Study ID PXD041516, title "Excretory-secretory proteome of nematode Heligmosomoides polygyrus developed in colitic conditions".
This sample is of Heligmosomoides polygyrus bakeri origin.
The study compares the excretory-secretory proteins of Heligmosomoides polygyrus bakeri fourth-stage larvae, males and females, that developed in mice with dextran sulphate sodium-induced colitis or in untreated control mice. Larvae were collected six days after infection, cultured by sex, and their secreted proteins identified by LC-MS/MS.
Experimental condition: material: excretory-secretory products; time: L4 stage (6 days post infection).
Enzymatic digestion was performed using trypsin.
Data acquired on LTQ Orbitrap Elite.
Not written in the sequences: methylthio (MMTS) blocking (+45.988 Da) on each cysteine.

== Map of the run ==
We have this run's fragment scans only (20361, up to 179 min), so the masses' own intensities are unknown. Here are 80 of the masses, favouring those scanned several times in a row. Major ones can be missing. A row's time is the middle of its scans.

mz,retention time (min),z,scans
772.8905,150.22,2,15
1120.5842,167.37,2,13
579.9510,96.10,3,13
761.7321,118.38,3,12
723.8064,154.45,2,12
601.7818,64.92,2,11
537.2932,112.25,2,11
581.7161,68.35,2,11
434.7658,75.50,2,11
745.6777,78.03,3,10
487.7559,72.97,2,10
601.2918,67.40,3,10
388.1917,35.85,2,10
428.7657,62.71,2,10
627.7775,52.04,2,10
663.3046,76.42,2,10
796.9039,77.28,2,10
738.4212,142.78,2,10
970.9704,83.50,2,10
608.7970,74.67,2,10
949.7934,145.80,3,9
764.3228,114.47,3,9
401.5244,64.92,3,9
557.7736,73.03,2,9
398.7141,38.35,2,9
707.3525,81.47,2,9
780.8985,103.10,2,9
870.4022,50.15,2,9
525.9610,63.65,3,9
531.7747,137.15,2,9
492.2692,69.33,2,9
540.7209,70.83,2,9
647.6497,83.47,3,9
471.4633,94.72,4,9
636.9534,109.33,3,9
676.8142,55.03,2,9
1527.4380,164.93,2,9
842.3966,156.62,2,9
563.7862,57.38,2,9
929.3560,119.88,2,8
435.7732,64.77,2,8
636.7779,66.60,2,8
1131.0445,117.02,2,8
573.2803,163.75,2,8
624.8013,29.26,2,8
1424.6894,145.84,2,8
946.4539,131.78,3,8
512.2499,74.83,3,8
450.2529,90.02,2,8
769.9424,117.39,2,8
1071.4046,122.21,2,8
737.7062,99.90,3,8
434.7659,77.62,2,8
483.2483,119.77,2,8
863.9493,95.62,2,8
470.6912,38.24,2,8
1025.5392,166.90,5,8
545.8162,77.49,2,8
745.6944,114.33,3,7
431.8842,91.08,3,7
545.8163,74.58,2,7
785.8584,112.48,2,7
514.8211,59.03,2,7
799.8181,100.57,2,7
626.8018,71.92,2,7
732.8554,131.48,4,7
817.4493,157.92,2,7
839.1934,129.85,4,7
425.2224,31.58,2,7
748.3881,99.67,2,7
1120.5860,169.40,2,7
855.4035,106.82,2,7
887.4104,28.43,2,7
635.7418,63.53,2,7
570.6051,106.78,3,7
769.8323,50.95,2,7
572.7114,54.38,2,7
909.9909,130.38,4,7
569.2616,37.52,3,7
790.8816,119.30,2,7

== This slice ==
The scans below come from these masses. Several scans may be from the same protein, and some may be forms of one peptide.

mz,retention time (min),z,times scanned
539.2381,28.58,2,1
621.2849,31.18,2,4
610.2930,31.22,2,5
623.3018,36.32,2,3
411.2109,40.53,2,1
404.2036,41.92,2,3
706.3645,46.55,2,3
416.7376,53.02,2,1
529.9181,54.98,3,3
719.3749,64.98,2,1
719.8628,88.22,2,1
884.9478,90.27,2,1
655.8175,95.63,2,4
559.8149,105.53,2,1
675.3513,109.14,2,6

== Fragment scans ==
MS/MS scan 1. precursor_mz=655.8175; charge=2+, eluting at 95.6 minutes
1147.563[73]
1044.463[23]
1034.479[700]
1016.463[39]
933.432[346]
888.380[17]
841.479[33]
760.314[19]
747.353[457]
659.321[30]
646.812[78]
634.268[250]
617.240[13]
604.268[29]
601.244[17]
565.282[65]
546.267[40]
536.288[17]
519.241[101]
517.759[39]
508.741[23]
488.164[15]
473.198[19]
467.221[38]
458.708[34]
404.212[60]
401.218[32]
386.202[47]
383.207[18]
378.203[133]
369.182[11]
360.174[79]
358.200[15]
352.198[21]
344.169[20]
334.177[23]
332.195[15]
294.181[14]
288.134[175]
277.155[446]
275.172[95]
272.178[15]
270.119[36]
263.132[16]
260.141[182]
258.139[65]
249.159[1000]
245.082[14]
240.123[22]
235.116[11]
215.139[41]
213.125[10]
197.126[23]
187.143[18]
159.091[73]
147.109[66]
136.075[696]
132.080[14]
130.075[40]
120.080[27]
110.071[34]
Explained peaks: 275.172 = y2 +QK, 404.212 = y3 +E, 519.241 = y4 +D, 634.268 = y5 +D, 747.353 = y6 +L, 933.432 = y7 +W, 467.221 = y7^2, 1034.479 = y8 +T, 1147.563 = y9 +L, 277.155 = b2 +YL, 378.203 = b3 +T, 386.202 = y3-H2O, 617.240 = y5-NH3, 458.708 = y7-NH3^2, 1016.463 = y8-H2O, 508.741 = y8-H2O^2, 565.282 = y9-H2O^2, 546.267 = b4-H2O, 249.159 = a2, 646.812 = prec-H2O^2, 187.143 = internal LT-CO, 197.126 = internal LT-H2O, 215.139 = internal LT, 260.141 = internal TW-CO, 288.134 = internal TW, 383.207 = internal LTW-H2O, 401.218 = internal LTW, 488.164 = internal DDEQ, 136.075 = immonium Y, 159.091 = immonium W
Peptide call: YLTWLDDEQK [0.99]

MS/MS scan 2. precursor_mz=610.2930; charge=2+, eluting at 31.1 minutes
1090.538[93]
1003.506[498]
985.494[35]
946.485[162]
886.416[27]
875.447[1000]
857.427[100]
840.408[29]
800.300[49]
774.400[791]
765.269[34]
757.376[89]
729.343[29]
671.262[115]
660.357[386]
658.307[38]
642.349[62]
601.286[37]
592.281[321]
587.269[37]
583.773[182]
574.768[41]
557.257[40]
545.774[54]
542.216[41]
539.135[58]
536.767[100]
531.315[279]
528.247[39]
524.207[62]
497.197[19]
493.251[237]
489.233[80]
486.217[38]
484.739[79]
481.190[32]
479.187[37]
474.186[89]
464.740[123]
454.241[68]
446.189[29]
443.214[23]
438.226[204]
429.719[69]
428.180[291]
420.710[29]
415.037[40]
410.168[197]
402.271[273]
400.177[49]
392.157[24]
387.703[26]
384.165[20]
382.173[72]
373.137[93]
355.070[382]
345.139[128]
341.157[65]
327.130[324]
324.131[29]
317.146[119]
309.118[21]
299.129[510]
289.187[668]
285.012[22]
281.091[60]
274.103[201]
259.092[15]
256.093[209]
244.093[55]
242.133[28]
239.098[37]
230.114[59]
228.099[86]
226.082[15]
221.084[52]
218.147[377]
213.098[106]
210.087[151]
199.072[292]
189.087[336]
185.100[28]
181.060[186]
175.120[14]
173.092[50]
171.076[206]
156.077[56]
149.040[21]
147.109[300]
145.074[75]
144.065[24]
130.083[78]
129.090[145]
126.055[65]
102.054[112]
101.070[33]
Explained peaks: 218.147 = y2 +AK, 289.187 = y3 +A, 402.271 = y4 +I, 531.315 = y5 +E, 660.357 = y6 +E, 774.400 = y7 +N, 387.703 = y7^2, 875.447 = y8 +T, 438.226 = y8^2, 946.485 = y9 +A, 1003.506 = y10 +G, 1090.538 = y11 +S, 545.774 = y11^2, 274.103 = b3 +ESG, 345.139 = b4 +A, 446.189 = b5 +T, 642.349 = y6-H2O, 757.376 = y7-NH3, 464.740 = y9-H2O^2, 985.494 = y10-H2O, 493.251 = y10-H2O^2, 536.767 = y11-H2O^2, 199.072 = b2-H2O, 256.093 = b3-H2O, 327.130 = b4-H2O, 428.180 = b5-H2O, 542.216 = b6-H2O, 671.262 = b7-H2O, 800.300 = b8-H2O, 102.054 = a1, 189.087 = a2, 317.146 = a4, 601.286 = prec-H2O^2, 173.092 = internal AT, 226.082 = internal NE-H2O, 230.114 = internal GAT, 244.093 = internal NE, 259.092 = internal EE, 373.137 = internal NEE, 443.214 = internal EEIA, 474.186 = internal TNEE, 486.217 = internal NEEI
Peptide call: ESGATNEEIAAK [0.99]

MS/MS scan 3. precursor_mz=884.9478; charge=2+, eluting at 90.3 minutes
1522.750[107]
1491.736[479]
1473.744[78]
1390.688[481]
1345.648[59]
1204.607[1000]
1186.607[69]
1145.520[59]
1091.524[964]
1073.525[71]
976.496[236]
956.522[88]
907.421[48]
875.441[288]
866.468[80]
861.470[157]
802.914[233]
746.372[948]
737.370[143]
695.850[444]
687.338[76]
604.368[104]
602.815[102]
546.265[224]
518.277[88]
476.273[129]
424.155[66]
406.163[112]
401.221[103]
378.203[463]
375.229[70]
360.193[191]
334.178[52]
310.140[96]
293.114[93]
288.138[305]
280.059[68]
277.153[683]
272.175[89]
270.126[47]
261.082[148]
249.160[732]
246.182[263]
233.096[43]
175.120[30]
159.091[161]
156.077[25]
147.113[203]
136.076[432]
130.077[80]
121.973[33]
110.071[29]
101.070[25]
Explained peaks: 147.113 = y1 +K, 246.182 = y2 +V, 375.229 = y3 +E, 476.273 = y4 +T, 604.368 = y5 +K, 861.470 = y7 +EQ, 976.496 = y8 +D, 1091.524 = y9 +D, 546.265 = y9^2, 1204.607 = y10 +L, 1390.688 = y11 +W, 695.850 = y11^2, 1491.736 = y12 +T, 746.372 = y12^2, 802.914 = y13^2 +L, 277.153 = b2 +YL, 378.203 = b3 +T, 907.421 = b7, 1186.607 = y10-H2O, 687.338 = y11-NH3^2, 737.370 = y12-H2O^2, 360.193 = b3-H2O, 249.160 = a2, 875.441 = prec-H2O^2, 401.221 = internal LTW, 101.070 = immonium Q, 136.076 = immonium Y, 159.091 = immonium W
Peptide call: YLTWLDDEQKTEVK isolated at M+1 [0.99]

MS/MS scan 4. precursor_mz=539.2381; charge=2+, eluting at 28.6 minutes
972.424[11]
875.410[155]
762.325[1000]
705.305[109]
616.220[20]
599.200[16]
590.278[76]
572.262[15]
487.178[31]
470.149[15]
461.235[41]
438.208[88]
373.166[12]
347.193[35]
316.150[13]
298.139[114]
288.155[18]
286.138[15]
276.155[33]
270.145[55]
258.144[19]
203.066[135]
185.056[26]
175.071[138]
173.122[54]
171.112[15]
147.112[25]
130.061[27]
Explained peaks: 147.112 = y1 +K, 276.155 = y2 +E, 347.193 = y3 +A, 461.235 = y4 +N, 590.278 = y5 +E, 705.305 = y6 +D, 762.325 = y7 +G, 875.410 = y8 +I, 438.208 = y8^2, 203.066 = b2 +DS, 316.150 = b3 +I, 258.144 = y2-H2O, 572.262 = y5-H2O, 185.056 = b2-H2O, 298.139 = b3-H2O, 175.071 = a2, 288.155 = a3, 171.112 = internal IG, 286.138 = internal IGD
Peptide call: DSIGDENAEK [0.99]

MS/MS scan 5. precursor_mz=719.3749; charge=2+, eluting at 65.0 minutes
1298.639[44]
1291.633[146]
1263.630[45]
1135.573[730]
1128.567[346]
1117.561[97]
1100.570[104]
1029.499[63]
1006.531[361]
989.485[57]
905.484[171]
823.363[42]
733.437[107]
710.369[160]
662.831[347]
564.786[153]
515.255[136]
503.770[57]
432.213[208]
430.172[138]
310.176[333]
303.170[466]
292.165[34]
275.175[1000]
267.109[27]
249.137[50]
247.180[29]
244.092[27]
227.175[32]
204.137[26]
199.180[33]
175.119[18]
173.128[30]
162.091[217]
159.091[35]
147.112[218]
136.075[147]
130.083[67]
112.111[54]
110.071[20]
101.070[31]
Explained peaks: 147.112 = y1 +K, 310.176 = y2 +Y, 733.437 = y6, 905.484 = y8 +GD, 1006.531 = y9 +T, 503.770 = y9^2, 1135.573 = y10 +E, 1298.639 = y11 +Y, 303.170 = b2 +[Delta:H(2)C(2)]-IY, 432.213 = b3 +E, 1029.499 = b9, 515.255 = b9^2, 1128.567 = b10 +V, 564.786 = b10^2, 1291.633 = b11 +Y, 292.165 = y2-H2O, 1117.561 = y10-H2O, 112.111 = a1, 275.175 = a2, 1100.570 = a10, 1263.630 = a11, 710.369 = prec-H2O^2, 136.075 = immonium Y
Peptide call: [Delta:H(2)C(2)]-IYETGDRPAVYK [0.50]

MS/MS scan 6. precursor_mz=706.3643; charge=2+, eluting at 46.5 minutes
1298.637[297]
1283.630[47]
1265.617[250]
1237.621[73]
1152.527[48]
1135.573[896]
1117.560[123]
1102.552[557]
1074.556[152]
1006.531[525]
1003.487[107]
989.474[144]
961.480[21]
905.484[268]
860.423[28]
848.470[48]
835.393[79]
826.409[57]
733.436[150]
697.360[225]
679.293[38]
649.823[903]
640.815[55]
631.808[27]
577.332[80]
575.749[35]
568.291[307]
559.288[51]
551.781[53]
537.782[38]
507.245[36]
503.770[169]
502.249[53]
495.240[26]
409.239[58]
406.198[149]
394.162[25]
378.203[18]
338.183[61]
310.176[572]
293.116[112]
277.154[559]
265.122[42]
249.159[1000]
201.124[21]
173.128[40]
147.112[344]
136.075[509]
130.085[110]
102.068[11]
Explained peaks: 147.112 = y1 +K, 310.176 = y2 +Y, 577.332 = y5 +PAV, 733.436 = y6 +R, 848.470 = y7 +D, 905.484 = y8 +G, 1006.531 = y9 +T, 503.770 = y9^2, 1135.573 = y10 +E, 568.291 = y10^2, 1298.637 = y11 +Y, 649.823 = y11^2, 277.154 = b2 +IY, 406.198 = b3 +E, 507.245 = b4 +T, 679.293 = b6 +GD, 835.393 = b7 +R, 1003.487 = b9 +PA, 502.249 = b9^2, 1102.552 = b10 +V, 551.781 = b10^2, 1265.617 = b11 +Y, 130.085 = y1-NH3, 1117.560 = y10-H2O, 559.288 = y10-H2O^2, 640.815 = y11-H2O^2, 249.159 = a2, 378.203 = a3, 1074.556 = a10, 1237.621 = a11, 697.360 = prec-H2O^2, 394.162 = internal YET, 136.075 = immonium Y
Peptide call: IYETGDRPAVYK [0.99]

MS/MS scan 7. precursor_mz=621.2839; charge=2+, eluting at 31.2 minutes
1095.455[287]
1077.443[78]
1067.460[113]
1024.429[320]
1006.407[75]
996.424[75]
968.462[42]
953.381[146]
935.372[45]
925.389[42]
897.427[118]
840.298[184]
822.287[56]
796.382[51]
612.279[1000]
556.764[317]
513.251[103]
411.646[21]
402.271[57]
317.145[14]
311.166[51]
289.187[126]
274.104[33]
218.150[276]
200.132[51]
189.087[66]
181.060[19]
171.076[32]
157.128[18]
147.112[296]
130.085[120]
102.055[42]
Relative to scan 2, the neutral mass is about 21.98 Da heavier. Recurring here: scan 2's b3, y2, y3 and y4. Shifted by that mass, divided by the ion's charge: that scan's y7 to 796.382, y8 to 897.427, y9 to 968.462, y11^2 to 556.764.
Explained peaks: 147.112 = y1 +K, 218.150 = y2 +A, 289.187 = y3 +A, 402.271 = y4 +I, 796.382 = y7 +NE[Cation:Na]E, 897.427 = y8 +T, 968.462 = y9 +A, 513.251 = y10^2 +G, 556.764 = y11^2 +S, 274.104 = b3 +ESG, 840.298 = b8, 953.381 = b9 +I, 1024.429 = b10 +A, 1095.455 = b11 +A, 130.085 = y1-NH3, 822.287 = b8-H2O, 935.372 = b9-H2O, 1006.407 = b10-H2O, 1077.443 = b11-H2O, 102.055 = a1, 189.087 = a2, 925.389 = a9, 996.424 = a10, 1067.460 = a11, 612.279 = prec-H2O^2, 317.145 = internal SGAT
Peptide call: ESGATNEEIAAK with a sodium ion in place of a proton (+21.982 Da); the site is not settled [0.90]

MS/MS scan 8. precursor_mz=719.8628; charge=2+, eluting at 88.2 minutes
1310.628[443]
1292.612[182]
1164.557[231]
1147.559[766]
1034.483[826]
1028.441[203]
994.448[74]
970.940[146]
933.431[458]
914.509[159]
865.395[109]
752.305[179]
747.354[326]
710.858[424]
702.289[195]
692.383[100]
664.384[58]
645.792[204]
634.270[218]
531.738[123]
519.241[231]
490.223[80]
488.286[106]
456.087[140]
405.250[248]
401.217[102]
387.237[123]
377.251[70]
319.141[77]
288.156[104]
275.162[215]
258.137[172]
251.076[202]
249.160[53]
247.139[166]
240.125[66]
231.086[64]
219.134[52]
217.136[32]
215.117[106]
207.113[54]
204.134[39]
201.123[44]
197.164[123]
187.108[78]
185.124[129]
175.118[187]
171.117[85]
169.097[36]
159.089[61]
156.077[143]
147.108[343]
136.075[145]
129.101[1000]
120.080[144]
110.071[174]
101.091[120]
Compared with scan 1, the neutral mass is about 128.09 Da heavier. Recurring here: that scan's y4, y5, y6, y7, y8 and y9. Moved by the same mass: scan 1's b2 to 405.250 (b3 here).
Explained peaks: 519.241 = y4, 634.270 = y5 +D, 747.354 = y6 +L, 933.431 = y7 +W, 1034.483 = y8 +T, 1147.559 = y9 +L, 1310.628 = y10 +Y, 405.250 = b3 +KYL, 692.383 = b5 +TW, 1164.557 = b9, 1292.612 = b10 +Q, 129.101 = y1-H2O, 387.237 = b3-H2O, 488.286 = b4-H2O, 377.251 = a3, 664.384 = a5, 710.858 = prec-H2O^2, 401.217 = internal LTW, 136.075 = immonium Y, 159.089 = immonium W
Peptide call: KYLTWLDDEQK [0.99]

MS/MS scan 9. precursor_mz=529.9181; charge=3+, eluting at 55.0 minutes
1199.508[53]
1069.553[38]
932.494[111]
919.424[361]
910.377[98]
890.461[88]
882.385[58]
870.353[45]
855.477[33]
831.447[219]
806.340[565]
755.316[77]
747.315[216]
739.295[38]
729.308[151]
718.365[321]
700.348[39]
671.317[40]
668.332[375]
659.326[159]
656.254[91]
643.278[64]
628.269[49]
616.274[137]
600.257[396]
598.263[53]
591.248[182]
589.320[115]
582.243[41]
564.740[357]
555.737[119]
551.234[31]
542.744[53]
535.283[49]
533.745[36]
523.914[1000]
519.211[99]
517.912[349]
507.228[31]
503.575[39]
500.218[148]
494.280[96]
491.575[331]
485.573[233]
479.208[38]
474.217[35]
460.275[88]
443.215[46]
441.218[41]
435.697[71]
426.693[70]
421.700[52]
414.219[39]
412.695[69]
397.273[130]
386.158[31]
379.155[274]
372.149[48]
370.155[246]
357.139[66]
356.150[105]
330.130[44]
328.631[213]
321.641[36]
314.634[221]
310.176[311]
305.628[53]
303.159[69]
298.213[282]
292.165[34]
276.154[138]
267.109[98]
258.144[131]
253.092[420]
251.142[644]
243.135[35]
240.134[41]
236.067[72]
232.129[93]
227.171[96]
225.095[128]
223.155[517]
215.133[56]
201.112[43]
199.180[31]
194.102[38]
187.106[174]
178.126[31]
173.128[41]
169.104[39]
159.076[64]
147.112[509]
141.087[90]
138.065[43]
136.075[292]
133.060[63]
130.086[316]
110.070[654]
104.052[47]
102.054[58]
Explained peaks: 147.112 = y1 +K, 276.154 = y2 +E, 460.275 = y4 +AL, 589.320 = y5 +E, 718.365 = y6 +E, 831.447 = y7 +L, 932.494 = y8 +T, 1069.553 = y9 +H, 535.283 = y9^2, 668.332 = y11^2 +HE, 491.575 = y12^3 +H, 253.092 = b2 +DH, 656.254 = b5 +HEH, 328.631 = b5^2, 379.155 = b6^2 +T, 435.697 = b7^2 +L, 500.218 = b8^2 +E, 564.740 = b9^2 +E, 1199.508 = b10 +A, 600.257 = b10^2, 130.086 = y1-NH3, 258.144 = y2-H2O, 700.348 = y6-H2O, 659.326 = y11-H2O^2, 739.295 = b6-H2O, 426.693 = b7-H2O^2, 555.737 = b9-H2O^2, 591.248 = b10-H2O^2, 523.914 = prec-H2O^3, 243.135 = internal LE, 267.109 = internal HE, 330.130 = internal EEA, 443.215 = internal LEEA, 102.054 = immonium E, 110.070 = immonium H
Peptide call: DHHEHTLEEALEK [0.99]
Apparently also in the isolation window: HLYDSMYK (2+), giving 310.176 = y2, 441.218 = y3, 616.274 = b5, 643.278 = y5, 747.315 = b6, 806.340 = y6, 910.377 = b7, 919.424 = y7

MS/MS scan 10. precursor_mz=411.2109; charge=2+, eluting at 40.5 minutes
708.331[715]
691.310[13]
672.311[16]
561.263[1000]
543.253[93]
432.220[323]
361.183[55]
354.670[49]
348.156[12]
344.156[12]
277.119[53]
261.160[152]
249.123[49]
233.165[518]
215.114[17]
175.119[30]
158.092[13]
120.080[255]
Explained peaks: 175.119 = y1 +R, 361.183 = y3 +EG, 432.220 = y4 +A, 561.263 = y5 +E, 708.331 = y6 +F, 354.670 = y6^2, 261.160 = b2 +IF, 158.092 = y1-NH3, 215.114 = y2-NH3, 344.156 = y3-NH3, 543.253 = y5-H2O, 691.310 = y6-NH3, 233.165 = a2, 249.123 = internal FE-CO, 277.119 = internal FE, 348.156 = internal FEA, 120.080 = immonium F
Peptide call: IFEAEGR [0.99]

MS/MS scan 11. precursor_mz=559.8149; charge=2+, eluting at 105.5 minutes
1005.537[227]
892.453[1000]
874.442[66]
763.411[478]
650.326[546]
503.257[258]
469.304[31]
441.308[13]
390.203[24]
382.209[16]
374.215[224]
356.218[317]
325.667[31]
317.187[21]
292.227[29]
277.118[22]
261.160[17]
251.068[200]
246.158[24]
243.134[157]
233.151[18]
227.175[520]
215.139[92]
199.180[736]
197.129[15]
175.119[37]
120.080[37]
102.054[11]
Explained peaks: 175.119 = y1 +R, 246.158 = y2 +A, 374.215 = y4 +GA, 503.257 = y5 +E, 650.326 = y6 +F, 325.667 = y6^2, 763.411 = y7 +L, 382.209 = y7^2, 892.453 = y8 +E, 1005.537 = y9 +L, 227.175 = b2 +IL, 356.218 = b3 +E, 469.304 = b4 +L, 874.442 = y8-H2O, 199.180 = a2, 441.308 = a4, 215.139 = internal LE-CO, 243.134 = internal LE, 261.160 = internal LF, 277.118 = internal FE, 390.203 = internal ELF, 102.054 = immonium E, 120.080 = immonium F
Peptide call: ILELFEGAAR [0.99]

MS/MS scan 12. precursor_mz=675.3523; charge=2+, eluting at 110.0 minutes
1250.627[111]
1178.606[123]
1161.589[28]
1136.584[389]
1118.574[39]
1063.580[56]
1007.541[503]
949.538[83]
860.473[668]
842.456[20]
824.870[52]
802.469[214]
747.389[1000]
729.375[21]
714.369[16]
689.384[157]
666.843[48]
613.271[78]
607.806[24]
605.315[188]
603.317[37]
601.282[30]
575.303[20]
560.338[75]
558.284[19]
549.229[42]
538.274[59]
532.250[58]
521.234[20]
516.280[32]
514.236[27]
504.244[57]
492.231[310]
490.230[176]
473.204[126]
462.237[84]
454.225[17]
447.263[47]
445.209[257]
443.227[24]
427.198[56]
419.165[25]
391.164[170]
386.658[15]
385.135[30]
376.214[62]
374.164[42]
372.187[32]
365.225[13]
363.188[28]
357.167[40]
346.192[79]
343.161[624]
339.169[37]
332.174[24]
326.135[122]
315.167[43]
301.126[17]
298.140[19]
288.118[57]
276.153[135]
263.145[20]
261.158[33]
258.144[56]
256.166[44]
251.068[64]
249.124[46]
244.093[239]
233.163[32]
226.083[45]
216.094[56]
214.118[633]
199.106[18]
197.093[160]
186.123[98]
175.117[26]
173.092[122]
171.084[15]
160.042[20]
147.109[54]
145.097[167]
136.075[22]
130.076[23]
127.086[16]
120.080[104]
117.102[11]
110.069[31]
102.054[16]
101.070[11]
Explained peaks: 276.153 = y2 +EK, 492.231 = y4 +TD, 605.315 = y5 +I, 747.389 = y7 +AA, 860.473 = y8 +I, 1007.541 = y9 +F, 1136.584 = y10 +E, 1250.627 = y11 +N, 214.118 = b2 +VN, 343.161 = b3 +E, 490.230 = b4 +F, 603.317 = b5 +I, 258.144 = y2-H2O, 729.375 = y7-H2O, 842.456 = y8-H2O, 1118.574 = y10-H2O, 197.093 = b2-NH3, 326.135 = b3-NH3, 473.204 = b4-NH3, 186.123 = a2, 315.167 = a3, 462.237 = a4, 666.843 = prec-NH3^2, 226.083 = internal NE-H2O, 233.163 = internal FI-CO, 244.093 = internal NE, 256.166 = internal IAA, 261.158 = internal FI, 391.164 = internal NEF, 504.244 = internal NEFI, 102.054 = immonium E, 120.080 = immonium F
Peptide call: VNEFIAAITDEK [0.99]

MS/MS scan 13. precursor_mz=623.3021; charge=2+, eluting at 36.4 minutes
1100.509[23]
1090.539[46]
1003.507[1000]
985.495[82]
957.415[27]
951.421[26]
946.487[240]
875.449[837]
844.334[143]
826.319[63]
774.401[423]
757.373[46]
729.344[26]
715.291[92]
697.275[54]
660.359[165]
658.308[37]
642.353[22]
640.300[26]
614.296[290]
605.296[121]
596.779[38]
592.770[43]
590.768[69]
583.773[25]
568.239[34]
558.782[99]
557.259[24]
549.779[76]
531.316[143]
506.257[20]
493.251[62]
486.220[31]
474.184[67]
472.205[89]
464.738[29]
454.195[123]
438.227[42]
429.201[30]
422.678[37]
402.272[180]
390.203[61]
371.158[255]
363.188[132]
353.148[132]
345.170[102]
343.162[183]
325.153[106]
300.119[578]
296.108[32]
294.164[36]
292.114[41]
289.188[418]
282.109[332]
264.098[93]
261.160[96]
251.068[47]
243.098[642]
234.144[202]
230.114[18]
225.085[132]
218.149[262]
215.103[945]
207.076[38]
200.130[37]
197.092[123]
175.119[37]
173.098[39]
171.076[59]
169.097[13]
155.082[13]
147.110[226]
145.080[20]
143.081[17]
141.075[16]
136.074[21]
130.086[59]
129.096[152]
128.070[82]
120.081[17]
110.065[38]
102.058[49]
Against scan 2, this peptide measures about 26.02 Da heavier. Shared peaks include scan 2's y5, y6, y7, y8, y8^2, y9, y10 and y11. Shifted by that mass: that scan's b3 to 300.119, b4 to 371.158, b5 to 472.205.
Explained peaks: 218.149 = y2 +AK, 289.188 = y3 +A, 402.272 = y4 +I, 531.316 = y5 +E, 660.359 = y6 +E, 774.401 = y7 +N, 875.449 = y8 +T, 438.227 = y8^2, 946.487 = y9 +A, 1003.507 = y10 +G, 1090.539 = y11 +S, 243.098 = b2 +[Delta:H(2)C(2)]-ES, 300.119 = b3 +G, 371.158 = b4 +A, 472.205 = b5 +T, 715.291 = b7 +NE, 844.334 = b8 +E, 957.415 = b9 +I, 130.086 = y1-NH3, 642.353 = y6-H2O, 757.373 = y7-NH3, 464.738 = y9-H2O^2, 985.495 = y10-H2O, 493.251 = y10-H2O^2, 225.085 = b2-H2O, 282.109 = b3-H2O, 353.148 = b4-H2O, 454.195 = b5-H2O, 568.239 = b6-H2O, 697.275 = b7-H2O, 826.319 = b8-H2O, 128.070 = a1, 215.103 = a2, 343.162 = a4, 614.296 = prec-H2O^2, 143.081 = internal AA, 230.114 = internal GAT, 474.184 = internal TNEE, 486.220 = internal NEEI
Peptide call: [Delta:H(2)C(2)]-ESGATNEEIAAK [0.85]

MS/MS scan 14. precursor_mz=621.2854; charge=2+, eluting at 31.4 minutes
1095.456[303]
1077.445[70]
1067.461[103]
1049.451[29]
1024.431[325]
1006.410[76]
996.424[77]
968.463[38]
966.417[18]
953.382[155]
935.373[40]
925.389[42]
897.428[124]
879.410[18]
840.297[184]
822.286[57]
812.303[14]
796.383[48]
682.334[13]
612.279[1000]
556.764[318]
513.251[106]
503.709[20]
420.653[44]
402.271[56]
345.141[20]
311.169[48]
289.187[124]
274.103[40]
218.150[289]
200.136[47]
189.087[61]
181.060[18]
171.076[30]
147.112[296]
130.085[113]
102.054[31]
The same precursor as scan 7 and at about the same time. The peaks in common include that scan's y2, y3, y4, y7, y8, y9, y10^2 and y11^2.
Explained peaks: 147.112 = y1 +K, 218.150 = y2 +A, 289.187 = y3 +A, 402.271 = y4 +I, 682.334 = y6 +E[Cation:Na]E, 796.383 = y7 +N, 897.428 = y8 +T, 968.463 = y9 +A, 513.251 = y10^2 +G, 556.764 = y11^2 +S, 274.103 = b3 +ESG, 345.141 = b4 +A, 840.297 = b8, 953.382 = b9 +I, 1095.456 = b11 +AA, 130.085 = y1-NH3, 879.410 = y8-H2O, 822.286 = b8-H2O, 935.373 = b9-H2O, 1006.410 = b10-H2O, 1077.445 = b11-H2O, 102.054 = a1, 189.087 = a2, 812.303 = a8, 925.389 = a9, 1067.461 = a11, 612.279 = prec-H2O^2
Peptide call: ESGATNEEIAAK with a sodium ion in place of a proton (+21.982 Da) (unlocalised) [0.90]

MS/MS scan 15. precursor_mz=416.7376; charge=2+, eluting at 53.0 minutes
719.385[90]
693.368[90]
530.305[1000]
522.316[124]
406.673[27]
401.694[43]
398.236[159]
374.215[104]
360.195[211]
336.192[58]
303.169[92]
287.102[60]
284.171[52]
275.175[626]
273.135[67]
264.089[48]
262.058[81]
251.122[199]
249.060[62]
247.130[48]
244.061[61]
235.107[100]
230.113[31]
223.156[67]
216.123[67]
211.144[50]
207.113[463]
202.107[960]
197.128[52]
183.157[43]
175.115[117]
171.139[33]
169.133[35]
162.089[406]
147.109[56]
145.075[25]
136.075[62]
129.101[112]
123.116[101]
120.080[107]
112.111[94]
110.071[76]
Explained peaks: 175.115 = y1 +R, 374.215 = y3 +AQ, 693.368 = y6 +YGV, 303.169 = b2 +[Delta:H(2)C(2)]-IY, 360.195 = b3 +G, 530.305 = b5 +VA, 112.111 = a1, 275.175 = a2, 136.075 = immonium Y
Peptide call: [Delta:H(2)C(2)]-IYGVAQR [0.85]

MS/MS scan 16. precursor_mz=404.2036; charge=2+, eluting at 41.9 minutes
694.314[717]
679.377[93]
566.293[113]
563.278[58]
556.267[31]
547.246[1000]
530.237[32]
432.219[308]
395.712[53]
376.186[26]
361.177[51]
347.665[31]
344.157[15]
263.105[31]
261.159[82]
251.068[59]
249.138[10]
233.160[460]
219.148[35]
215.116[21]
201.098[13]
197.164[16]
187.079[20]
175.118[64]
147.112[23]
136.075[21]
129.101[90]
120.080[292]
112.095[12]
Explained peaks: 175.118 = y1 +R, 432.219 = y4 +AEG, 547.246 = y5 +D, 694.314 = y6 +F, 261.159 = b2 +IF, 376.186 = b3 +D, 215.116 = y2-NH3, 344.157 = y3-NH3, 120.080 = immonium F
Peptide call: IFDAEGR [0.99]

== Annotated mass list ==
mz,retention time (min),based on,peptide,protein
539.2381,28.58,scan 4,DSIGDENAEK,F-BAR domain-containing protein (A0A3P7ZEG5)
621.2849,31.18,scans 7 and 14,ESGATNEEIAAK + a sodium ion in place of a proton (+21.982 Da) (site open),F-BAR domain-containing protein (A0A3P7ZEG5)
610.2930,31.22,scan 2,ESGATNEEIAAK,F-BAR domain-containing protein (A0A3P7ZEG5)
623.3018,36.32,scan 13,[Delta:H(2)C(2)]-ESGATNEEIAAK,F-BAR domain-containing protein (A0A3P7ZEG5)
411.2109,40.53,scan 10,IFEAEGR,F-BAR domain-containing protein (A0A3P7ZEG5)
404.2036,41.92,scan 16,IFDAEGR,F-BAR domain-containing protein (A0A3P7ZEG5)
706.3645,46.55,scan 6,IYETGDRPAVYK,F-BAR domain-containing protein (A0A3P7ZEG5)
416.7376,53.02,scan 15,[Delta:H(2)C(2)]-IYGVAQR,F-BAR domain-containing protein (A0A3P7ZEG5)
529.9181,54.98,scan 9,DHHEHTLEEALEK,F-BAR domain-containing protein (A0A3P7ZEG5)
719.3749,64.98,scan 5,[Delta:H(2)C(2)]-IYETGDRPAVYK (uncertain),"F-BAR domain-containing protein (A0A3P7ZEG5), if the peptide is right"
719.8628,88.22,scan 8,KYLTWLDDEQK,F-BAR domain-containing protein (A0A3P7ZEG5)
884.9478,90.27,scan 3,YLTWLDDEQKTEVK isolated at M+1,F-BAR domain-containing protein (A0A3P7ZEG5)
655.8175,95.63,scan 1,YLTWLDDEQK,F-BAR domain-containing protein (A0A3P7ZEG5)
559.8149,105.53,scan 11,ILELFEGAAR,F-BAR domain-containing protein (A0A3P7ZEG5)
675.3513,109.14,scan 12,VNEFIAAITDEK,F-BAR domain-containing protein (A0A3P7ZEG5)

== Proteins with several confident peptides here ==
- Scans 1, 2, 3, 4, 6, 7, 8, 9, 10, 11, 12, 13, 14, 15 and 16: 12 peptides of F-BAR domain-containing protein (HPBE_LOCUS9834, A0A3P7ZEG5). These scans cover residues 838-844, 880-889, 895-918, 1104-1110, 1250-1259, 1332-1338, 1342-1368 and 1370-1381 of its 1629 residues. Scan 5 may belong here too.